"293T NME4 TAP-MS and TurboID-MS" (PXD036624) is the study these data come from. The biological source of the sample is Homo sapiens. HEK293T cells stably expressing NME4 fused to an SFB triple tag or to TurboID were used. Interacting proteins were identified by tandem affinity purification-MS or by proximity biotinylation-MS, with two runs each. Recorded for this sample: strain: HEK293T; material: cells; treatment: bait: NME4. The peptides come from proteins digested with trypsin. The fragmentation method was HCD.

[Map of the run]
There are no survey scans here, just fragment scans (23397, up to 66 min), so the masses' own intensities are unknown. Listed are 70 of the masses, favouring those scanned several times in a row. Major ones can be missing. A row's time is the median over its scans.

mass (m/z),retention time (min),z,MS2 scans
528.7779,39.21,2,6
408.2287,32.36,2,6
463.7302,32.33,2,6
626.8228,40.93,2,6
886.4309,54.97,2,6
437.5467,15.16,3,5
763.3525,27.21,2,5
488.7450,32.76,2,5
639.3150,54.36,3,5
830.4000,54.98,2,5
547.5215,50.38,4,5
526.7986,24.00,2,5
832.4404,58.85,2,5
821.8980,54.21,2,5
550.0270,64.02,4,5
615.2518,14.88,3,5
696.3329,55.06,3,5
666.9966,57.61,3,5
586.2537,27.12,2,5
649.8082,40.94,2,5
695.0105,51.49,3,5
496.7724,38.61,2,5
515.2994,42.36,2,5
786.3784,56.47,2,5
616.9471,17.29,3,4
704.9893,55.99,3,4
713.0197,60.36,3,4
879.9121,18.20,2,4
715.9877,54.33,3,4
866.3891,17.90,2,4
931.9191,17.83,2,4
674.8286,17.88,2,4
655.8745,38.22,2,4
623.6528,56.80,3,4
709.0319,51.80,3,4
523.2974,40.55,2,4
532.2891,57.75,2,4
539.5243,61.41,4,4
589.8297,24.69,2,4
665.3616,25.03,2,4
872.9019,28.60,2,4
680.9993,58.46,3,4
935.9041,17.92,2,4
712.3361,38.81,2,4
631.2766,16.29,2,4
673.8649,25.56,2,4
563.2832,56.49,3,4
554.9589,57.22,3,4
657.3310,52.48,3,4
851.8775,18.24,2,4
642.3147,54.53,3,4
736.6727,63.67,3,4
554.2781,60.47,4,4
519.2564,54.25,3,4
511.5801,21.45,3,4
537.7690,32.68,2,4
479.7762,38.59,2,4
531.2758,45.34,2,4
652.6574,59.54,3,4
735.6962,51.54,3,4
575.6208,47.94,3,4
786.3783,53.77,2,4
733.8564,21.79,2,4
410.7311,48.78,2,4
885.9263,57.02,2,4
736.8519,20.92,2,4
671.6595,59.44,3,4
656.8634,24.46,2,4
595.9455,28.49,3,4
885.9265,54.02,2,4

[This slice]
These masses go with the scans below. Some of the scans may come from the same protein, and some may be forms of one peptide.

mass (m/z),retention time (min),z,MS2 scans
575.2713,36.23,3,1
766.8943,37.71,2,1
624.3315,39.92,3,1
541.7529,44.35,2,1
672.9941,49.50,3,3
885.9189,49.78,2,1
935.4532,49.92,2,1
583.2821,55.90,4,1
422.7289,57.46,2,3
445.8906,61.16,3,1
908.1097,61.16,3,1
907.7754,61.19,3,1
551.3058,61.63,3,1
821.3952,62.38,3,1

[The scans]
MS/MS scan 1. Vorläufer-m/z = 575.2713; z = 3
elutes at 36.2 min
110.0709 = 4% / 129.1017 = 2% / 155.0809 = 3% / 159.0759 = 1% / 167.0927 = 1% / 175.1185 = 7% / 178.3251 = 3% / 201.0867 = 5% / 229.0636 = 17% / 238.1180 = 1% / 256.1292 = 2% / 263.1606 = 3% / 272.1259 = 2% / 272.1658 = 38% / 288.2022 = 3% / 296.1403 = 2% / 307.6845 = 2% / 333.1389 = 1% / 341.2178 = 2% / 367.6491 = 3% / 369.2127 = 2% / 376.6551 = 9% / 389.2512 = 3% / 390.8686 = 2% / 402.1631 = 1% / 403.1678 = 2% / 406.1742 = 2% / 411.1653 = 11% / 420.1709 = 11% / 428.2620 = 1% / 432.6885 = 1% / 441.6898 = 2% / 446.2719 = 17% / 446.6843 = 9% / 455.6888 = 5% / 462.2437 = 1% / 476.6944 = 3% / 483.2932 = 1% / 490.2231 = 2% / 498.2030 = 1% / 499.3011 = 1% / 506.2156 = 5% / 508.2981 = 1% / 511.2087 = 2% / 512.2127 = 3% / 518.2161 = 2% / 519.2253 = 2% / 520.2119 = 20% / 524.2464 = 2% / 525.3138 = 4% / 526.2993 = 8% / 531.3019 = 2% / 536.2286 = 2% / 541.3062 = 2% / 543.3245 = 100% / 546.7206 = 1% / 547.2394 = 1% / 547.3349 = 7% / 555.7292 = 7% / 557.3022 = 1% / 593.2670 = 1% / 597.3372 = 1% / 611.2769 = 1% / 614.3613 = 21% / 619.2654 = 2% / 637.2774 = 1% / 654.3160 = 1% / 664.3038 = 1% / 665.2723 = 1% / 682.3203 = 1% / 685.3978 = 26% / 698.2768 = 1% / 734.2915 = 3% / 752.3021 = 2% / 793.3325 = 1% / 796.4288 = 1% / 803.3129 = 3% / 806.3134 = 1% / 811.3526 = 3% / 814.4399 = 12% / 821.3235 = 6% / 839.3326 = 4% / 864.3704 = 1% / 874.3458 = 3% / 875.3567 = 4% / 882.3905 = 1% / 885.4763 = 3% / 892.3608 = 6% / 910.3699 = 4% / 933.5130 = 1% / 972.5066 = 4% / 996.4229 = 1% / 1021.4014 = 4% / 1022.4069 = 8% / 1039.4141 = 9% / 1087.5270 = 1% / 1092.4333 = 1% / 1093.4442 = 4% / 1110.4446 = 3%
Candidate peptides:
* ESQETNWFSAPSALR isolated at M+1 [likely]
* ESQETN[Deamidated]WFSAPSALR [unlikely]
From: Serine/threonine-protein phosphatase 2A regulatory subunit B'' subunit gamma (PPP2R3C, Q969Q6)
Matched peaks, assuming the first: [(159.0759, "internal SA"), (175.1185, "y1"), (238.1180, "internal SAP-H2O"), (256.1292, "internal SAP"), (263.1606, "y5-H2O++"), (272.1658, "y5++"), (288.2022, "y2"), (307.6845, "y6++"), (369.2127, "internal PSAL"), (428.2620, "y4-H2O"), (446.2719, "y4"), (525.3138, "y5-H2O"), (526.2993, "y5-NH3"), (543.3245, "y5"), (597.3372, "y6-NH3"), (614.3613, "y6"), (875.3567, "b7"), (1092.4333, "b9-NH3"), (1093.4442, "b9-NH3 isotope")]

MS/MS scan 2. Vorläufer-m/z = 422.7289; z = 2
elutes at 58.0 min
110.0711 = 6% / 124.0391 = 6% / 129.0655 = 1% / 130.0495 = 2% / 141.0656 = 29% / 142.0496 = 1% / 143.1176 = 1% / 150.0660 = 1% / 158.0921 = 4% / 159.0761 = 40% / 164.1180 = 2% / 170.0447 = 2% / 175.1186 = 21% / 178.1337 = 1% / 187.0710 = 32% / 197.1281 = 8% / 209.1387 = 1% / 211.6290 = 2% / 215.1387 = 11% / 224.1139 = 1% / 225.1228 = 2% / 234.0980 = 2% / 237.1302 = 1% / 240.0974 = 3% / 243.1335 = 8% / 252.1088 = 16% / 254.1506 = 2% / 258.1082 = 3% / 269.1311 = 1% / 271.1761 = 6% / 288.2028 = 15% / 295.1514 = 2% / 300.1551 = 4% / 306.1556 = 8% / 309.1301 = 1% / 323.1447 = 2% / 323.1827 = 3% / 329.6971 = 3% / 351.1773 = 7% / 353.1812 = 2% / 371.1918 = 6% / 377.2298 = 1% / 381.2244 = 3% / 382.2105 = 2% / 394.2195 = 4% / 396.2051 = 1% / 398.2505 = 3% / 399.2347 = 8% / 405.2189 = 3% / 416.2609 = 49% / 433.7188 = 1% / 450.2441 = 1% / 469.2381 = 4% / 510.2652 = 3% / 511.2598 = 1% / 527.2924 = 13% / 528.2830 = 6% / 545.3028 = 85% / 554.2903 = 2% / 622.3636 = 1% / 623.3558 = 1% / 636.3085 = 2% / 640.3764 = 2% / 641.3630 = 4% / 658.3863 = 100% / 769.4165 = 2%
Candidate peptides:
* [Acetyl]-GSLEAGIR [likely]
From: Mitochondrial intermediate peptidase (MIPEP, Q99797), if the peptide is right
Matched peaks: [(129.0655, "internal AG"), (158.0921, "y1-NH3"), (159.0761, "a2"), (175.1186, "y1"), (187.0710, "b2"), (215.1387, "internal LE-CO"), (225.1228, "internal LE-H2O"), (240.0974, "internal EAG-H2O"), (243.1335, "internal LE"), (258.1082, "internal EAG"), (271.1761, "y2-NH3"), (288.2028, "y2"), (300.1551, "b3"), (329.6971, "y6++"), (371.1918, "internal LEAG"), (398.2505, "y4-H2O"), (399.2347, "y4-NH3"), (416.2609, "y4"), (527.2924, "y5-H2O"), (545.3028, "y5"), (640.3764, "y6-H2O"), (641.3630, "y6-NH3"), (658.3863, "y6")]

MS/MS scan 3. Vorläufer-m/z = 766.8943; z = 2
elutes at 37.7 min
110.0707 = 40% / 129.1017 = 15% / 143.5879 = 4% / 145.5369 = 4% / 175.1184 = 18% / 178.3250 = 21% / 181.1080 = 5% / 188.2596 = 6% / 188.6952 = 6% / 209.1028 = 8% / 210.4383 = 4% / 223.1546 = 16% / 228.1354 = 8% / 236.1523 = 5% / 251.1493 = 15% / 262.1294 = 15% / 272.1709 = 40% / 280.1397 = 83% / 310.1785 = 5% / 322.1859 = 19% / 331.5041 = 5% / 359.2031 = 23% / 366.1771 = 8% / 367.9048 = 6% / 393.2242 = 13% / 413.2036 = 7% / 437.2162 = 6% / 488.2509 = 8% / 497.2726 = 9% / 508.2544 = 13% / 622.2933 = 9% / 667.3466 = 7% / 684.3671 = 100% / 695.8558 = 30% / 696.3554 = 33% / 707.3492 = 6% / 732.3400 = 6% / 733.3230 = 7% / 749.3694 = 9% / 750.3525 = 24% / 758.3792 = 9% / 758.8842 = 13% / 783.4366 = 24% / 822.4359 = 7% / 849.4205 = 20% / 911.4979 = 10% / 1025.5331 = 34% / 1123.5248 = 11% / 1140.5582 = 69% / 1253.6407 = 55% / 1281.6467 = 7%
Candidate peptides:
* AAHLDNQVPVESPR [confident]
From: Small ribosomal subunit protein mS29 (DAP3, P51398)
Matched peaks: [(110.0707, "imm H"), (175.1184, "y1"), (181.1080, "internal AH-CO"), (209.1028, "internal AH"), (223.1546, "internal HL-CO"), (228.1354, "internal QV"), (251.1493, "internal HL"), (262.1294, "b3-H2O"), (272.1709, "y2"), (280.1397, "b3"), (322.1859, "internal AHL"), (359.2031, "y3"), (366.1771, "internal HLD"), (393.2242, "b4"), (413.2036, "internal PVES"), (437.2162, "internal AHLD"), (488.2509, "y4"), (508.2544, "b5"), (622.2933, "b6"), (667.3466, "y6-NH3"), (684.3671, "y6"), (695.8558, "y12++"), (696.3554, "y12++ isotope"), (732.3400, "b7-H2O"), (733.3230, "b7-NH3"), (750.3525, "b7"), (758.3792, "precursor-NH3++"), (758.8842, "precursor-NH3++ isotope"), (783.4366, "y7"), (849.4205, "b8"), (911.4979, "y8"), (1025.5331, "y9"), (1123.5248, "y10-NH3"), (1140.5582, "y10"), (1253.6407, "y11")]

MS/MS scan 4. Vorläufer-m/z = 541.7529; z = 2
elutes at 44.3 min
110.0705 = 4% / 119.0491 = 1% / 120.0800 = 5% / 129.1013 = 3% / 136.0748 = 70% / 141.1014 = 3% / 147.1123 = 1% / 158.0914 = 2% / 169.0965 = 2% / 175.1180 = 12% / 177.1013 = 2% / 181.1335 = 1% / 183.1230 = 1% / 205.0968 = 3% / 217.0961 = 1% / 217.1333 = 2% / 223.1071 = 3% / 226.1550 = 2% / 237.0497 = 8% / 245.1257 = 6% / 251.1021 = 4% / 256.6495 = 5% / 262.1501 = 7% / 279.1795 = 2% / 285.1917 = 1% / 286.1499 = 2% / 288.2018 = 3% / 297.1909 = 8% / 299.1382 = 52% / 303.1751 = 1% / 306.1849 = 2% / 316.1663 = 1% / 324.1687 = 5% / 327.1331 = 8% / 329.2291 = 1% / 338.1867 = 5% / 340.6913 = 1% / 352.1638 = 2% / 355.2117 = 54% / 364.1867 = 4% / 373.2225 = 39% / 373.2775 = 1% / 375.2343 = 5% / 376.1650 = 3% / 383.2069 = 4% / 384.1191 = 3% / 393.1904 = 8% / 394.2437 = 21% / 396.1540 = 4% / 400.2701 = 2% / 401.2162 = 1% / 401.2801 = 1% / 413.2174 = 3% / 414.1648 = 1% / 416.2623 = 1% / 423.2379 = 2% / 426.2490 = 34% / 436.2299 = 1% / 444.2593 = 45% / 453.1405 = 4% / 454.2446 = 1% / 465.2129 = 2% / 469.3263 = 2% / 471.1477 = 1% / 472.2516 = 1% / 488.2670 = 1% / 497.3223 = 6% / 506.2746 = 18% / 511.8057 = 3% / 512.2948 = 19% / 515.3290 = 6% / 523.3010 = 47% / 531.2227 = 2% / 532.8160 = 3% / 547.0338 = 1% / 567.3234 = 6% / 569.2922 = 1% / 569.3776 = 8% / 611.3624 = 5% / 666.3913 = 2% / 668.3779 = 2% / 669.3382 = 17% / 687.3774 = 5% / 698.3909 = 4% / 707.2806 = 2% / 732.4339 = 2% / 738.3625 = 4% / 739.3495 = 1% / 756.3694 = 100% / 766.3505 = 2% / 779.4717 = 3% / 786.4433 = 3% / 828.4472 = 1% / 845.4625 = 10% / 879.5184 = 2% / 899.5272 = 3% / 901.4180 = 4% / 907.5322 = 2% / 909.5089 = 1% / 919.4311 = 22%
Candidate peptides:
* YYSYLMSR [confident]
From: Mitochondrial intermediate peptidase (MIPEP, Q99797)
Matched peaks: [(136.0748, "imm Y"), (158.0914, "y1-NH3"), (175.1180, "y1"), (223.1071, "internal YS-CO"), (245.1257, "y2-NH3"), (251.1021, "internal YS"), (262.1501, "y2"), (299.1382, "a2"), (327.1331, "b2"), (364.1867, "internal SYL"), (376.1650, "y3-NH3"), (393.1904, "y3"), (396.1540, "b3-H2O"), (414.1648, "b3"), (488.2670, "y4-H2O"), (506.2746, "y4"), (669.3382, "y5"), (738.3625, "y6-H2O"), (739.3495, "y6-NH3"), (756.3694, "y6"), (901.4180, "y7-H2O"), (919.4311, "y7")]

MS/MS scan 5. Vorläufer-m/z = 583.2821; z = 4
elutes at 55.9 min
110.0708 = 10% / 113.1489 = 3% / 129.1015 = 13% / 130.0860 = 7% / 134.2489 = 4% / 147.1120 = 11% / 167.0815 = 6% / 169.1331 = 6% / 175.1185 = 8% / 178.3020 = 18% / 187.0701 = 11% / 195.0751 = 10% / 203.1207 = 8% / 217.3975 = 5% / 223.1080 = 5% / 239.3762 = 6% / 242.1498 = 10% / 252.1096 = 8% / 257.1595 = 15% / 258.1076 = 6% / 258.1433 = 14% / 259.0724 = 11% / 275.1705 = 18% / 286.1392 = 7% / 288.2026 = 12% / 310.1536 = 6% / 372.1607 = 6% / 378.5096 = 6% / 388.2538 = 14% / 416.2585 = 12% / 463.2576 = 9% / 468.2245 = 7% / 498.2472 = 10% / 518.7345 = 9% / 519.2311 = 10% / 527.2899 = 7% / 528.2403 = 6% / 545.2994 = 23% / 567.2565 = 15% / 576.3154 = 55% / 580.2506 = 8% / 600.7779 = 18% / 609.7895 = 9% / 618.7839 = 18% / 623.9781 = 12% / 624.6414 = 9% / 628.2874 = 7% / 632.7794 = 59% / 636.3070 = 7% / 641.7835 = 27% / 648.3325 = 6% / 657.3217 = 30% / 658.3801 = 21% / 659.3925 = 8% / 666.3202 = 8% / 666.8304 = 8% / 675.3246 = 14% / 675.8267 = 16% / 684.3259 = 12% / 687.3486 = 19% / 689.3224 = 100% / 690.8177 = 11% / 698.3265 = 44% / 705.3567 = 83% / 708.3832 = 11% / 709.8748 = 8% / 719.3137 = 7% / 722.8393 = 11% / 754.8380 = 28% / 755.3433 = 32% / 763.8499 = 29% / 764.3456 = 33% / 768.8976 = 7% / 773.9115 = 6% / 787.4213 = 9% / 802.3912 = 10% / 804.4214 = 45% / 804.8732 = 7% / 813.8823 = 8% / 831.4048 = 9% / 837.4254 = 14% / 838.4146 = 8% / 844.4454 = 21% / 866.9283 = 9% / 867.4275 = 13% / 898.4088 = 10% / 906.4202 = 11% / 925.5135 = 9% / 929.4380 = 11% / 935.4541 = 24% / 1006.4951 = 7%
Candidate peptides:
* EM[Oxidation]LAHGGGREPMLMVEGMLQK [confident]
From: Mitochondrial intermediate peptidase (MIPEP, Q99797)
Matched peaks: [(110.0708, "imm H"), (129.1015, "y1-H2O"), (130.0860, "y1-NH3"), (147.1120, "y1"), (187.0701, "internal EG"), (242.1498, "internal LQ"), (252.1096, "internal HGG"), (257.1595, "y2-H2O"), (258.1433, "y2-NH3"), (259.0724, "b2-H2O"), (275.1705, "y2"), (286.1392, "internal VEG"), (372.1607, "b3-H2O"), (388.2538, "y3"), (518.7345, "b10-H2O++"), (519.2311, "b10-H2O++ isotope"), (567.2565, "b11-H2O++"), (576.3154, "y5"), (580.2506, "b5-H2O"), (623.9781, "y17+++"), (632.7794, "b12-H2O++"), (641.7835, "b12++"), (687.3486, "y6-H2O"), (689.3224, "b13-H2O++"), (698.3265, "b13++"), (705.3567, "y6"), (754.8380, "b14-H2O++"), (755.3433, "b14-H2O++ isotope"), (763.8499, "b14++"), (764.3456, "b14++ isotope"), (804.4214, "y7"), (804.8732, "b15-NH3++"), (838.4146, "y15++"), (866.9283, "y16++"), (867.4275, "y16++ isotope"), (906.4202, "b17++")]

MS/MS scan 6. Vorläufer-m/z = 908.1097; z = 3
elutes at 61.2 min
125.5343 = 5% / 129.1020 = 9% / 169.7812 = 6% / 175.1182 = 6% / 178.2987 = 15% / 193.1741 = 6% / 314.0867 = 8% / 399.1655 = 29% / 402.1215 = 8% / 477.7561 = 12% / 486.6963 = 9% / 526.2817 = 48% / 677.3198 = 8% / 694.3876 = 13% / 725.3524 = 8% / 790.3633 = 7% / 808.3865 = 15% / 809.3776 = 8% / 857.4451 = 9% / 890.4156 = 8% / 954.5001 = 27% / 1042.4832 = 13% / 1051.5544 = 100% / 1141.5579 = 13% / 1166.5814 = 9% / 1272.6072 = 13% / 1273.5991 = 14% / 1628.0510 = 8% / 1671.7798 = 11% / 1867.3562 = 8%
Candidate peptides:
* MKLNPQNSEVMPWDPPYYSGVIR isolated at M+1 [probable]
From: Mitochondrial intermediate peptidase (MIPEP, Q99797)
Matched peaks: [(175.1182, "y1"), (399.1655, "internal PWD"), (477.7561, "y8++"), (526.2817, "y9++"), (694.3876, "y6"), (725.3524, "y12++"), (857.4451, "y7"), (954.5001, "y8"), (1042.4832, "b9"), (1051.5544, "y9"), (1141.5579, "b10"), (1166.5814, "y10"), (1272.6072, "b11")]

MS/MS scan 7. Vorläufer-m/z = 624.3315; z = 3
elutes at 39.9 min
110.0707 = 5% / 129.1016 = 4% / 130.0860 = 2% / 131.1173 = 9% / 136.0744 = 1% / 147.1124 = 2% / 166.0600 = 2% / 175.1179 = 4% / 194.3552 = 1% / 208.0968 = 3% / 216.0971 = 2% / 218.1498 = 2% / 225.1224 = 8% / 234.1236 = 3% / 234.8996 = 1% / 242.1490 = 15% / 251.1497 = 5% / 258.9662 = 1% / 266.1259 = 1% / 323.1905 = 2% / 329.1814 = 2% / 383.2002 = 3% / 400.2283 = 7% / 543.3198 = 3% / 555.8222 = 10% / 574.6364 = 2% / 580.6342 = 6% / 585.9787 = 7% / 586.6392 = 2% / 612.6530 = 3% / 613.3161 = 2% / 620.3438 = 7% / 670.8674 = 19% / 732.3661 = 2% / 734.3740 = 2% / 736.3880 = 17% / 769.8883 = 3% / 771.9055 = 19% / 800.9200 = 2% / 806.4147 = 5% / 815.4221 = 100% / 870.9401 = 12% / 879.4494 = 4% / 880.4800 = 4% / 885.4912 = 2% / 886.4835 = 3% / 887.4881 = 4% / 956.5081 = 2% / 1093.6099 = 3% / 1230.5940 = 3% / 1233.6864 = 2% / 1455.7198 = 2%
Candidate peptides:
* LQSAMTEGGVVLREPQR [confident]
From: Large ribosomal subunit protein uL18m (MRPL18, Q9H0U6)
Matched peaks: [(175.1179, "y1"), (216.0971, "internal QS"), (225.1224, "b2-NH3"), (242.1490, "b2"), (329.1814, "b3"), (383.2002, "y3-NH3"), (400.2283, "y3"), (555.8222, "y10++"), (586.6392, "y16+++"), (620.3438, "y11++"), (670.8674, "y12++"), (736.3880, "b14++"), (771.9055, "y14++"), (806.4147, "y15-H2O++"), (815.4221, "y15++"), (870.9401, "y16-NH3++"), (879.4494, "y16++"), (1093.6099, "y10-NH3")]

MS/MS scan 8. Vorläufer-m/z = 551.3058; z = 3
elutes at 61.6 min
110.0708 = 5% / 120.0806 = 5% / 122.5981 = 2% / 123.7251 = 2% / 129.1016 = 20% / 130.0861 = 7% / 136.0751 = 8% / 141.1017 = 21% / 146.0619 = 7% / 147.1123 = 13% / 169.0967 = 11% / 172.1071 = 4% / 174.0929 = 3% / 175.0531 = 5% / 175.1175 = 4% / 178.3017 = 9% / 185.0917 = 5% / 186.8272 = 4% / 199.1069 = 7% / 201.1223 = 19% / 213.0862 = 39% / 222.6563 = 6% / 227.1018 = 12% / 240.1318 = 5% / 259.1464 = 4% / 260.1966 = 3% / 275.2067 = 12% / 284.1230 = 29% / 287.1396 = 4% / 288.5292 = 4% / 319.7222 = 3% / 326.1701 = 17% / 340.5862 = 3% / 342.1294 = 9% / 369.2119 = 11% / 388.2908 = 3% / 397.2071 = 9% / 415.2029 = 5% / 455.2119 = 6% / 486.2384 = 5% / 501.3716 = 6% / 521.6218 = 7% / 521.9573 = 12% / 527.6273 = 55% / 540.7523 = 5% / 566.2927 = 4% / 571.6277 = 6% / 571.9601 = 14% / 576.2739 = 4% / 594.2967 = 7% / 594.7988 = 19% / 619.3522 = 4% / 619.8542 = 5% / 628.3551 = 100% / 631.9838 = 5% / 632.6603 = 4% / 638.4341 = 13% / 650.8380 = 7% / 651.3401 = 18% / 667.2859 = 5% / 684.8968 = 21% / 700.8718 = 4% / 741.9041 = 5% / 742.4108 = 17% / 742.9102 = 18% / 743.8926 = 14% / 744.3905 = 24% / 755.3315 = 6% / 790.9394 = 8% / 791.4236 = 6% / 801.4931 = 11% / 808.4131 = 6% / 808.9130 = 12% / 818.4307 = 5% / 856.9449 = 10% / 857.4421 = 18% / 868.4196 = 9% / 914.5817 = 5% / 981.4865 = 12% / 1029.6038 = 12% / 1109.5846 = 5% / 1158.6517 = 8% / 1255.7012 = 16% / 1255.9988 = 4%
Candidate peptides:
* APDLPEDLYHLIKK [confident]
From: Small ribosomal subunit protein uS15 (RPS13, P62277)
Matched peaks: [(110.0708, "imm H"), (129.1016, "y1-H2O"), (130.0861, "y1-NH3"), (136.0751, "imm Y"), (141.1017, "a2"), (147.1123, "y1"), (169.0967, "b2"), (185.0917, "internal PD-CO"), (199.1069, "internal PE-CO"), (213.0862, "internal PD"), (227.1018, "internal PE"), (275.2067, "y2"), (284.1230, "b3"), (319.7222, "y5++"), (326.1701, "internal PDL"), (342.1294, "internal PED"), (369.2119, "a4"), (388.2908, "y3"), (397.2071, "b4"), (455.2119, "internal DLPE"), (501.3716, "y4"), (527.6273, "y13+++"), (576.2739, "b10++"), (619.3522, "y10-H2O++"), (619.8542, "y10-H2O++ isotope"), (628.3551, "y10++"), (638.4341, "y5"), (684.8968, "y11++"), (742.4108, "y12++"), (742.9102, "y12++ isotope"), (744.3905, "b13-H2O++"), (755.3315, "internal PEDLYH"), (790.9394, "y13++"), (801.4931, "y6"), (914.5817, "y7"), (1029.6038, "y8"), (1158.6517, "y9"), (1255.7012, "y10")]

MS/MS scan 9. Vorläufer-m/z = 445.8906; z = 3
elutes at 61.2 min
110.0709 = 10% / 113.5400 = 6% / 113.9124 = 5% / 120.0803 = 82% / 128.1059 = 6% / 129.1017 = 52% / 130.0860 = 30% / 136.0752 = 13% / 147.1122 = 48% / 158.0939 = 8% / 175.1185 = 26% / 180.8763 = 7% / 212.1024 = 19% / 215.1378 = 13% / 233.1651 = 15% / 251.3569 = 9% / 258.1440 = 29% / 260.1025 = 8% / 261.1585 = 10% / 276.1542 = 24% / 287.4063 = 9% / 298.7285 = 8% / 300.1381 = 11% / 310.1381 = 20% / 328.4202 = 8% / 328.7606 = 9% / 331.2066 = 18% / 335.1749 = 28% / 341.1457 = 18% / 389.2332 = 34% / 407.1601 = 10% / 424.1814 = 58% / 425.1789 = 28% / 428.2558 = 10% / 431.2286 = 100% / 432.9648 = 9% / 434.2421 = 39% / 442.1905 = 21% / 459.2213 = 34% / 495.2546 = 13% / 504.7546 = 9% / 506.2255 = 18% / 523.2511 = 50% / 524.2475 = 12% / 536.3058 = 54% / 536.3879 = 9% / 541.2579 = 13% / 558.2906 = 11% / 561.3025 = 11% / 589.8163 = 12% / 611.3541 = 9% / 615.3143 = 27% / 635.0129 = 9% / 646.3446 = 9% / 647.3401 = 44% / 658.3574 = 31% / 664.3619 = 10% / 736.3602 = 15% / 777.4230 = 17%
Candidate peptides:
* NPETVMQFLEK [confident]
From: Mitochondrial intermediate peptidase (MIPEP, Q99797)
Matched peaks: [(120.0803, "imm F"), (129.1017, "y1-H2O"), (130.0860, "y1-NH3"), (147.1122, "y1"), (212.1024, "b2"), (233.1651, "internal FL-CO"), (258.1440, "y2-H2O"), (261.1585, "internal FL"), (276.1542, "y2"), (341.1457, "b3"), (389.2332, "y3"), (424.1814, "b4-H2O"), (442.1905, "b4"), (523.2511, "b5-H2O"), (536.3058, "y4"), (541.2579, "b5"), (646.3446, "y5-H2O"), (647.3401, "y5-NH3"), (664.3619, "y5")]

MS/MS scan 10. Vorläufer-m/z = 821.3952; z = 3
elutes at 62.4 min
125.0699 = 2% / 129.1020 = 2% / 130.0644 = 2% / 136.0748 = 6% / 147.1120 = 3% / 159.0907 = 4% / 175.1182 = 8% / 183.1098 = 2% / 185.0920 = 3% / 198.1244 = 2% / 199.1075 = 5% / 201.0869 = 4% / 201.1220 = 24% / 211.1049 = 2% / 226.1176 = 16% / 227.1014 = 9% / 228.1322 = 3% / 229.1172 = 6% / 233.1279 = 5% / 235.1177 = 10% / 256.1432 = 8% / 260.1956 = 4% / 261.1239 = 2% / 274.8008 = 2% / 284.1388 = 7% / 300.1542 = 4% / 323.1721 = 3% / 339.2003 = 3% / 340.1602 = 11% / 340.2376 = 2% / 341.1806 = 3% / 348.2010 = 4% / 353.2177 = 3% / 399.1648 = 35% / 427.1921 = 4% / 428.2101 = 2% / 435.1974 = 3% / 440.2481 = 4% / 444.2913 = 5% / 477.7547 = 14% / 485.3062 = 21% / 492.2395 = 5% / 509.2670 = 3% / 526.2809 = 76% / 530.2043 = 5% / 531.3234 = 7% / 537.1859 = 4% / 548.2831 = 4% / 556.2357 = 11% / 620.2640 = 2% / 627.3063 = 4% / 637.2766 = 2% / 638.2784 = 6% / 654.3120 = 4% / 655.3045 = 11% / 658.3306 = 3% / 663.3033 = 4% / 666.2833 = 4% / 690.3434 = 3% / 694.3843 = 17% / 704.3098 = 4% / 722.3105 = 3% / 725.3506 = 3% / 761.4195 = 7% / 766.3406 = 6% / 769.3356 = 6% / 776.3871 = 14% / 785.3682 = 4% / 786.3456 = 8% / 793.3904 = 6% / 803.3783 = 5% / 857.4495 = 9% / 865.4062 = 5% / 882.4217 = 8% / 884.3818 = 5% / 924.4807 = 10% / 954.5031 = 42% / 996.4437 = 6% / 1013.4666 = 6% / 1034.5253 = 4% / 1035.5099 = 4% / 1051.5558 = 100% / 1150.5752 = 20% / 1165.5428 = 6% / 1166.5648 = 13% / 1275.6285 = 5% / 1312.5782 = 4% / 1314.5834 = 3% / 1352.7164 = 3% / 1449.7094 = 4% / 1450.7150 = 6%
Candidate peptides:
* LNPQNSEVMPWDPPYYSGVIR [confident]
From: Mitochondrial intermediate peptidase (MIPEP, Q99797)
Matched peaks: [(136.0748, "imm Y"), (159.0907, "imm W"), (175.1182, "y1"), (198.1244, "internal PQ-CO"), (201.1220, "internal EV-CO"), (211.1049, "b2-NH3"), (226.1176, "internal PQ"), (228.1322, "b2"), (229.1172, "internal EV"), (233.1279, "internal PY-CO"), (256.1432, "internal PW-CO"), (261.1239, "internal PY"), (284.1388, "internal PW"), (340.1602, "internal NPQ"), (399.1648, "internal PWD"), (427.1921, "internal PQNS"), (444.2913, "y4"), (477.7547, "y8++"), (526.2809, "y9++"), (530.2043, "internal MPWD"), (531.3234, "y5"), (556.2357, "internal PQNSE"), (654.3120, "b6"), (655.3045, "internal PQNSEV"), (694.3843, "y6"), (725.3506, "y12++"), (766.3406, "b7-NH3"), (857.4495, "y7"), (865.4062, "b8-NH3"), (882.4217, "b8"), (954.5031, "y8"), (996.4437, "b9-NH3"), (1013.4666, "b9"), (1034.5253, "y9-NH3"), (1051.5558, "y9"), (1166.5648, "y10"), (1449.7094, "y12"), (1450.7150, "y12 isotope")]

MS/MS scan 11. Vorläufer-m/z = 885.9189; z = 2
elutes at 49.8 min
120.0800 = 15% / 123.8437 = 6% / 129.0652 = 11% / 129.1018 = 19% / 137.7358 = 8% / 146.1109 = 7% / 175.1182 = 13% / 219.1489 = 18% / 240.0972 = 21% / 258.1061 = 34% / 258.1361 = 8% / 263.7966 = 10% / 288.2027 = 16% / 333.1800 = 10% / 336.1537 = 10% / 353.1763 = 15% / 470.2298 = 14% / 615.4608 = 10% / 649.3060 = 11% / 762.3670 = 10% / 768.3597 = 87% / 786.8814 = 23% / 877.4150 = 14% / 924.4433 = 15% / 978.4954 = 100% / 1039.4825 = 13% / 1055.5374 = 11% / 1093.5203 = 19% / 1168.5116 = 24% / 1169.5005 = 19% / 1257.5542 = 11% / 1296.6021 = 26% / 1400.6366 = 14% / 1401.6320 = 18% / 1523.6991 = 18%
Candidate peptides:
* EQLGSYDPLPNSHGEK [probable]
From: Small ribosomal subunit protein bS16m (MRPS16, Q9Y3D3)
Matched peaks: [(129.1018, "y1-H2O"), (240.0972, "b2-H2O"), (258.1061, "b2"), (353.1763, "b3-H2O"), (470.2298, "y4"), (768.3597, "y7"), (978.4954, "y9"), (1093.5203, "y10"), (1400.6366, "y13"), (1401.6320, "y13 isotope")]

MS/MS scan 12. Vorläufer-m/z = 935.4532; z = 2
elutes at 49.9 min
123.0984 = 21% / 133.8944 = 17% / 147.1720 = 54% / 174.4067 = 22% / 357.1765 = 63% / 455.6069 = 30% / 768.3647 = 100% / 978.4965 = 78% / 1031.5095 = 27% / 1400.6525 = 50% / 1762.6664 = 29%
Against scan 11, the neutral mass is about 99.07 Da heavier. Shared peaks include that scan's y7 and y9. Moved by the same mass: scan 11's b2 to 357.1765 (b3 here).
Candidate peptides:
* VEQLGSYDPLPNSHGEK [probable]
From: Small ribosomal subunit protein bS16m (MRPS16, Q9Y3D3)
Matched peaks: [(357.1765, "b3"), (768.3647, "y7"), (978.4965, "y9"), (1400.6525, "b13")]

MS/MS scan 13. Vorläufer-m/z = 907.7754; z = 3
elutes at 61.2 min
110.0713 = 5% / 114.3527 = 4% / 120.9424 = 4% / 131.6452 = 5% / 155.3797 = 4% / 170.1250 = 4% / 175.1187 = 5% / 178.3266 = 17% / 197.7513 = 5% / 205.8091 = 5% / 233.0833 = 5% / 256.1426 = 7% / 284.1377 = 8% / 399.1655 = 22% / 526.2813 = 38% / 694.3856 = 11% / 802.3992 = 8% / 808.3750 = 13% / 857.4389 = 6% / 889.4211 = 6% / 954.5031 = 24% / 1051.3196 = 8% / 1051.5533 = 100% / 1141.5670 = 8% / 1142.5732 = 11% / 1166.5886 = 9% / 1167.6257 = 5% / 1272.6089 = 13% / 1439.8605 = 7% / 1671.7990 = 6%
Against scan 10, this peptide measures about 259.14 Da heavier. Recurring here: that scan's y1, y6, y7, y8, y9, y9++ and y10. Moved by the same mass: that scan's b8 to 1141.5670 (b10 here), b9 to 1272.6089 (b11 here).
Candidate peptides:
* MKLNPQNSEVMPWDPPYYSGVIR [probable]
From: Mitochondrial intermediate peptidase (MIPEP, Q99797)
Matched peaks: [(175.1187, "y1"), (256.1426, "internal PW-CO"), (284.1377, "internal PW"), (399.1655, "internal PWD"), (526.2813, "y9++"), (694.3856, "y6"), (857.4389, "y7"), (954.5031, "y8"), (1051.5533, "y9"), (1141.5670, "b10"), (1142.5732, "b10 isotope"), (1166.5886, "y10"), (1272.6089, "b11")]

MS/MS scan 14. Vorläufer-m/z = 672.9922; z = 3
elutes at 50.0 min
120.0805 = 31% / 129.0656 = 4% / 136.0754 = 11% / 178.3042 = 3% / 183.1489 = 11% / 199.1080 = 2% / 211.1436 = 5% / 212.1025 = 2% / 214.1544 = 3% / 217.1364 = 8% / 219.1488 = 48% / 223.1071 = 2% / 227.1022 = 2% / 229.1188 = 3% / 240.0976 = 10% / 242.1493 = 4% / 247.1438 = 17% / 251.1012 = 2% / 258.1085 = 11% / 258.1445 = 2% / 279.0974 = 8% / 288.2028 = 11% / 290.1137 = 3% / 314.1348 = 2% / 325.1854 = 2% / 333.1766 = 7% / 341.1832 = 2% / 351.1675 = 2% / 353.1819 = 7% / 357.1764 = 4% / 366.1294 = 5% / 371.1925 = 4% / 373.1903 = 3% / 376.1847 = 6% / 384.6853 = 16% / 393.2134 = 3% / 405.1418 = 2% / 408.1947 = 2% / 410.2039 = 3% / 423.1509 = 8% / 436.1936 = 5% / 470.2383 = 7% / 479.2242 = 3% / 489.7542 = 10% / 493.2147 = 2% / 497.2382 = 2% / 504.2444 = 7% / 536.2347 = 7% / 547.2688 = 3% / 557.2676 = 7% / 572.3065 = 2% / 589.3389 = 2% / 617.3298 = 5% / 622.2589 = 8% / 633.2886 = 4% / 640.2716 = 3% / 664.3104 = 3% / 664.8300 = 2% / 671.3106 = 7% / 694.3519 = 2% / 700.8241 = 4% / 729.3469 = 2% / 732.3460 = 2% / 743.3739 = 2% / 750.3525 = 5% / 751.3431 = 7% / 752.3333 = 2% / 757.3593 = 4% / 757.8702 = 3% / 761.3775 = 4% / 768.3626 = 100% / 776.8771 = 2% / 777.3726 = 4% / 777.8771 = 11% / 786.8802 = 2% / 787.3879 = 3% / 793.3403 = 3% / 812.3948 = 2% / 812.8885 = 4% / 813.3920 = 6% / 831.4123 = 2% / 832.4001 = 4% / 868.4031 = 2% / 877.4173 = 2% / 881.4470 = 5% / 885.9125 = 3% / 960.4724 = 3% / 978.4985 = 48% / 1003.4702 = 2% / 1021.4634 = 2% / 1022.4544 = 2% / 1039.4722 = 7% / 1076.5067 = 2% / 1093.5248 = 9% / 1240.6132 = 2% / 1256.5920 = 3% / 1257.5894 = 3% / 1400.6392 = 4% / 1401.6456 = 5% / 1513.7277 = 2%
Against scan 12, this peptide measures about 147.06 Da heavier. Recurring here: scan 12's y7 and y9. Shifted by that mass: scan 12's b3 to 504.2444 (b4 here).
Candidate peptides:
* FVEQLGSYDPLPNSHGEK [confident]
From: Small ribosomal subunit protein bS16m (MRPS16, Q9Y3D3)
Matched peaks: [(120.0805, "imm F"), (136.0754, "imm Y"), (183.1489, "internal PL-CO"), (211.1436, "internal PL"), (212.1025, "internal PN"), (214.1544, "internal QL-CO"), (219.1488, "a2"), (223.1071, "internal SY-CO"), (229.1188, "internal VE"), (240.0976, "internal EQ-H2O"), (242.1493, "internal QL"), (247.1438, "b2"), (251.1012, "internal SY"), (258.1085, "internal EQ"), (258.1445, "y2-H2O"), (279.0974, "internal YD"), (325.1854, "internal LPN"), (333.1766, "y3"), (353.1819, "internal EQL-H2O"), (357.1764, "internal VEQ"), (366.1294, "internal SYD"), (371.1925, "internal EQL"), (376.1847, "b3"), (384.6853, "y7++"), (423.1509, "internal GSYD"), (436.1936, "internal PNSH"), (470.2383, "y4"), (489.7542, "y9++"), (493.2147, "internal PNSHG"), (504.2444, "b4"), (547.2688, "y10++"), (557.2676, "y5"), (617.3298, "b5"), (622.2589, "internal PNSHGE"), (671.3106, "y6"), (700.8241, "y13++"), (743.3739, "b7-H2O"), (750.3525, "y7-H2O"), (751.3431, "y7-NH3"), (761.3775, "b7"), (768.3626, "y7"), (812.3948, "y15-H2O++"), (812.8885, "y15-NH3++"), (813.3920, "y15-NH3++ isotope"), (881.4470, "y8"), (885.9125, "y16++"), (978.4985, "y9"), (1021.4634, "b9-H2O"), (1022.4544, "b9-NH3"), (1039.4722, "b9"), (1076.5067, "y10-NH3"), (1093.5248, "y10"), (1256.5920, "y11"), (1257.5894, "y11 isotope"), (1400.6392, "y13"), (1401.6456, "y13 isotope"), (1513.7277, "y14")]

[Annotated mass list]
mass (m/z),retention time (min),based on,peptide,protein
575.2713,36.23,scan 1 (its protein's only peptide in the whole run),ESQETNWFSAPSALR isolated at M+1 (uncertain),PPP2R3C (rests on one peptide)
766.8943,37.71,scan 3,AAHLDNQVPVESPR,DAP3
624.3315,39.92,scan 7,LQSAMTEGGVVLREPQR,MRPL18
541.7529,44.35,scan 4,YYSYLMSR,MIPEP
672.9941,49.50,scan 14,FVEQLGSYDPLPNSHGEK,MRPS16
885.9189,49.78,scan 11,EQLGSYDPLPNSHGEK,MRPS16
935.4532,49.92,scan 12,VEQLGSYDPLPNSHGEK,MRPS16
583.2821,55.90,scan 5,EM[Oxidation]LAHGGGREPMLMVEGMLQK,MIPEP
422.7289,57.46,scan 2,[Acetyl]-GSLEAGIR (uncertain),"MIPEP, if the peptide is right"
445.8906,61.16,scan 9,NPETVMQFLEK,MIPEP
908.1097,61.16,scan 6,MKLNPQNSEVMPWDPPYYSGVIR isolated at M+1,MIPEP
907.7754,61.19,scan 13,MKLNPQNSEVMPWDPPYYSGVIR,MIPEP
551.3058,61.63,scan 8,APDLPEDLYHLIKK,RPS13
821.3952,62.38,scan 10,LNPQNSEVMPWDPPYYSGVIR,MIPEP

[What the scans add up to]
- Scans 4, 5, 6, 9, 10 and 13: 5 peptides of Mitochondrial intermediate peptidase (MIPEP, Q99797). These scans cover residues 313-323, 344-366, 632-639 and 666-686 of its 713 residues. Scan 2 may belong here too.
- Scans 11, 12 and 14: 3 peptides of Small ribosomal subunit protein bS16m (MRPS16, Q9Y3D3). These scans cover residues 47-64 of its 137 residues.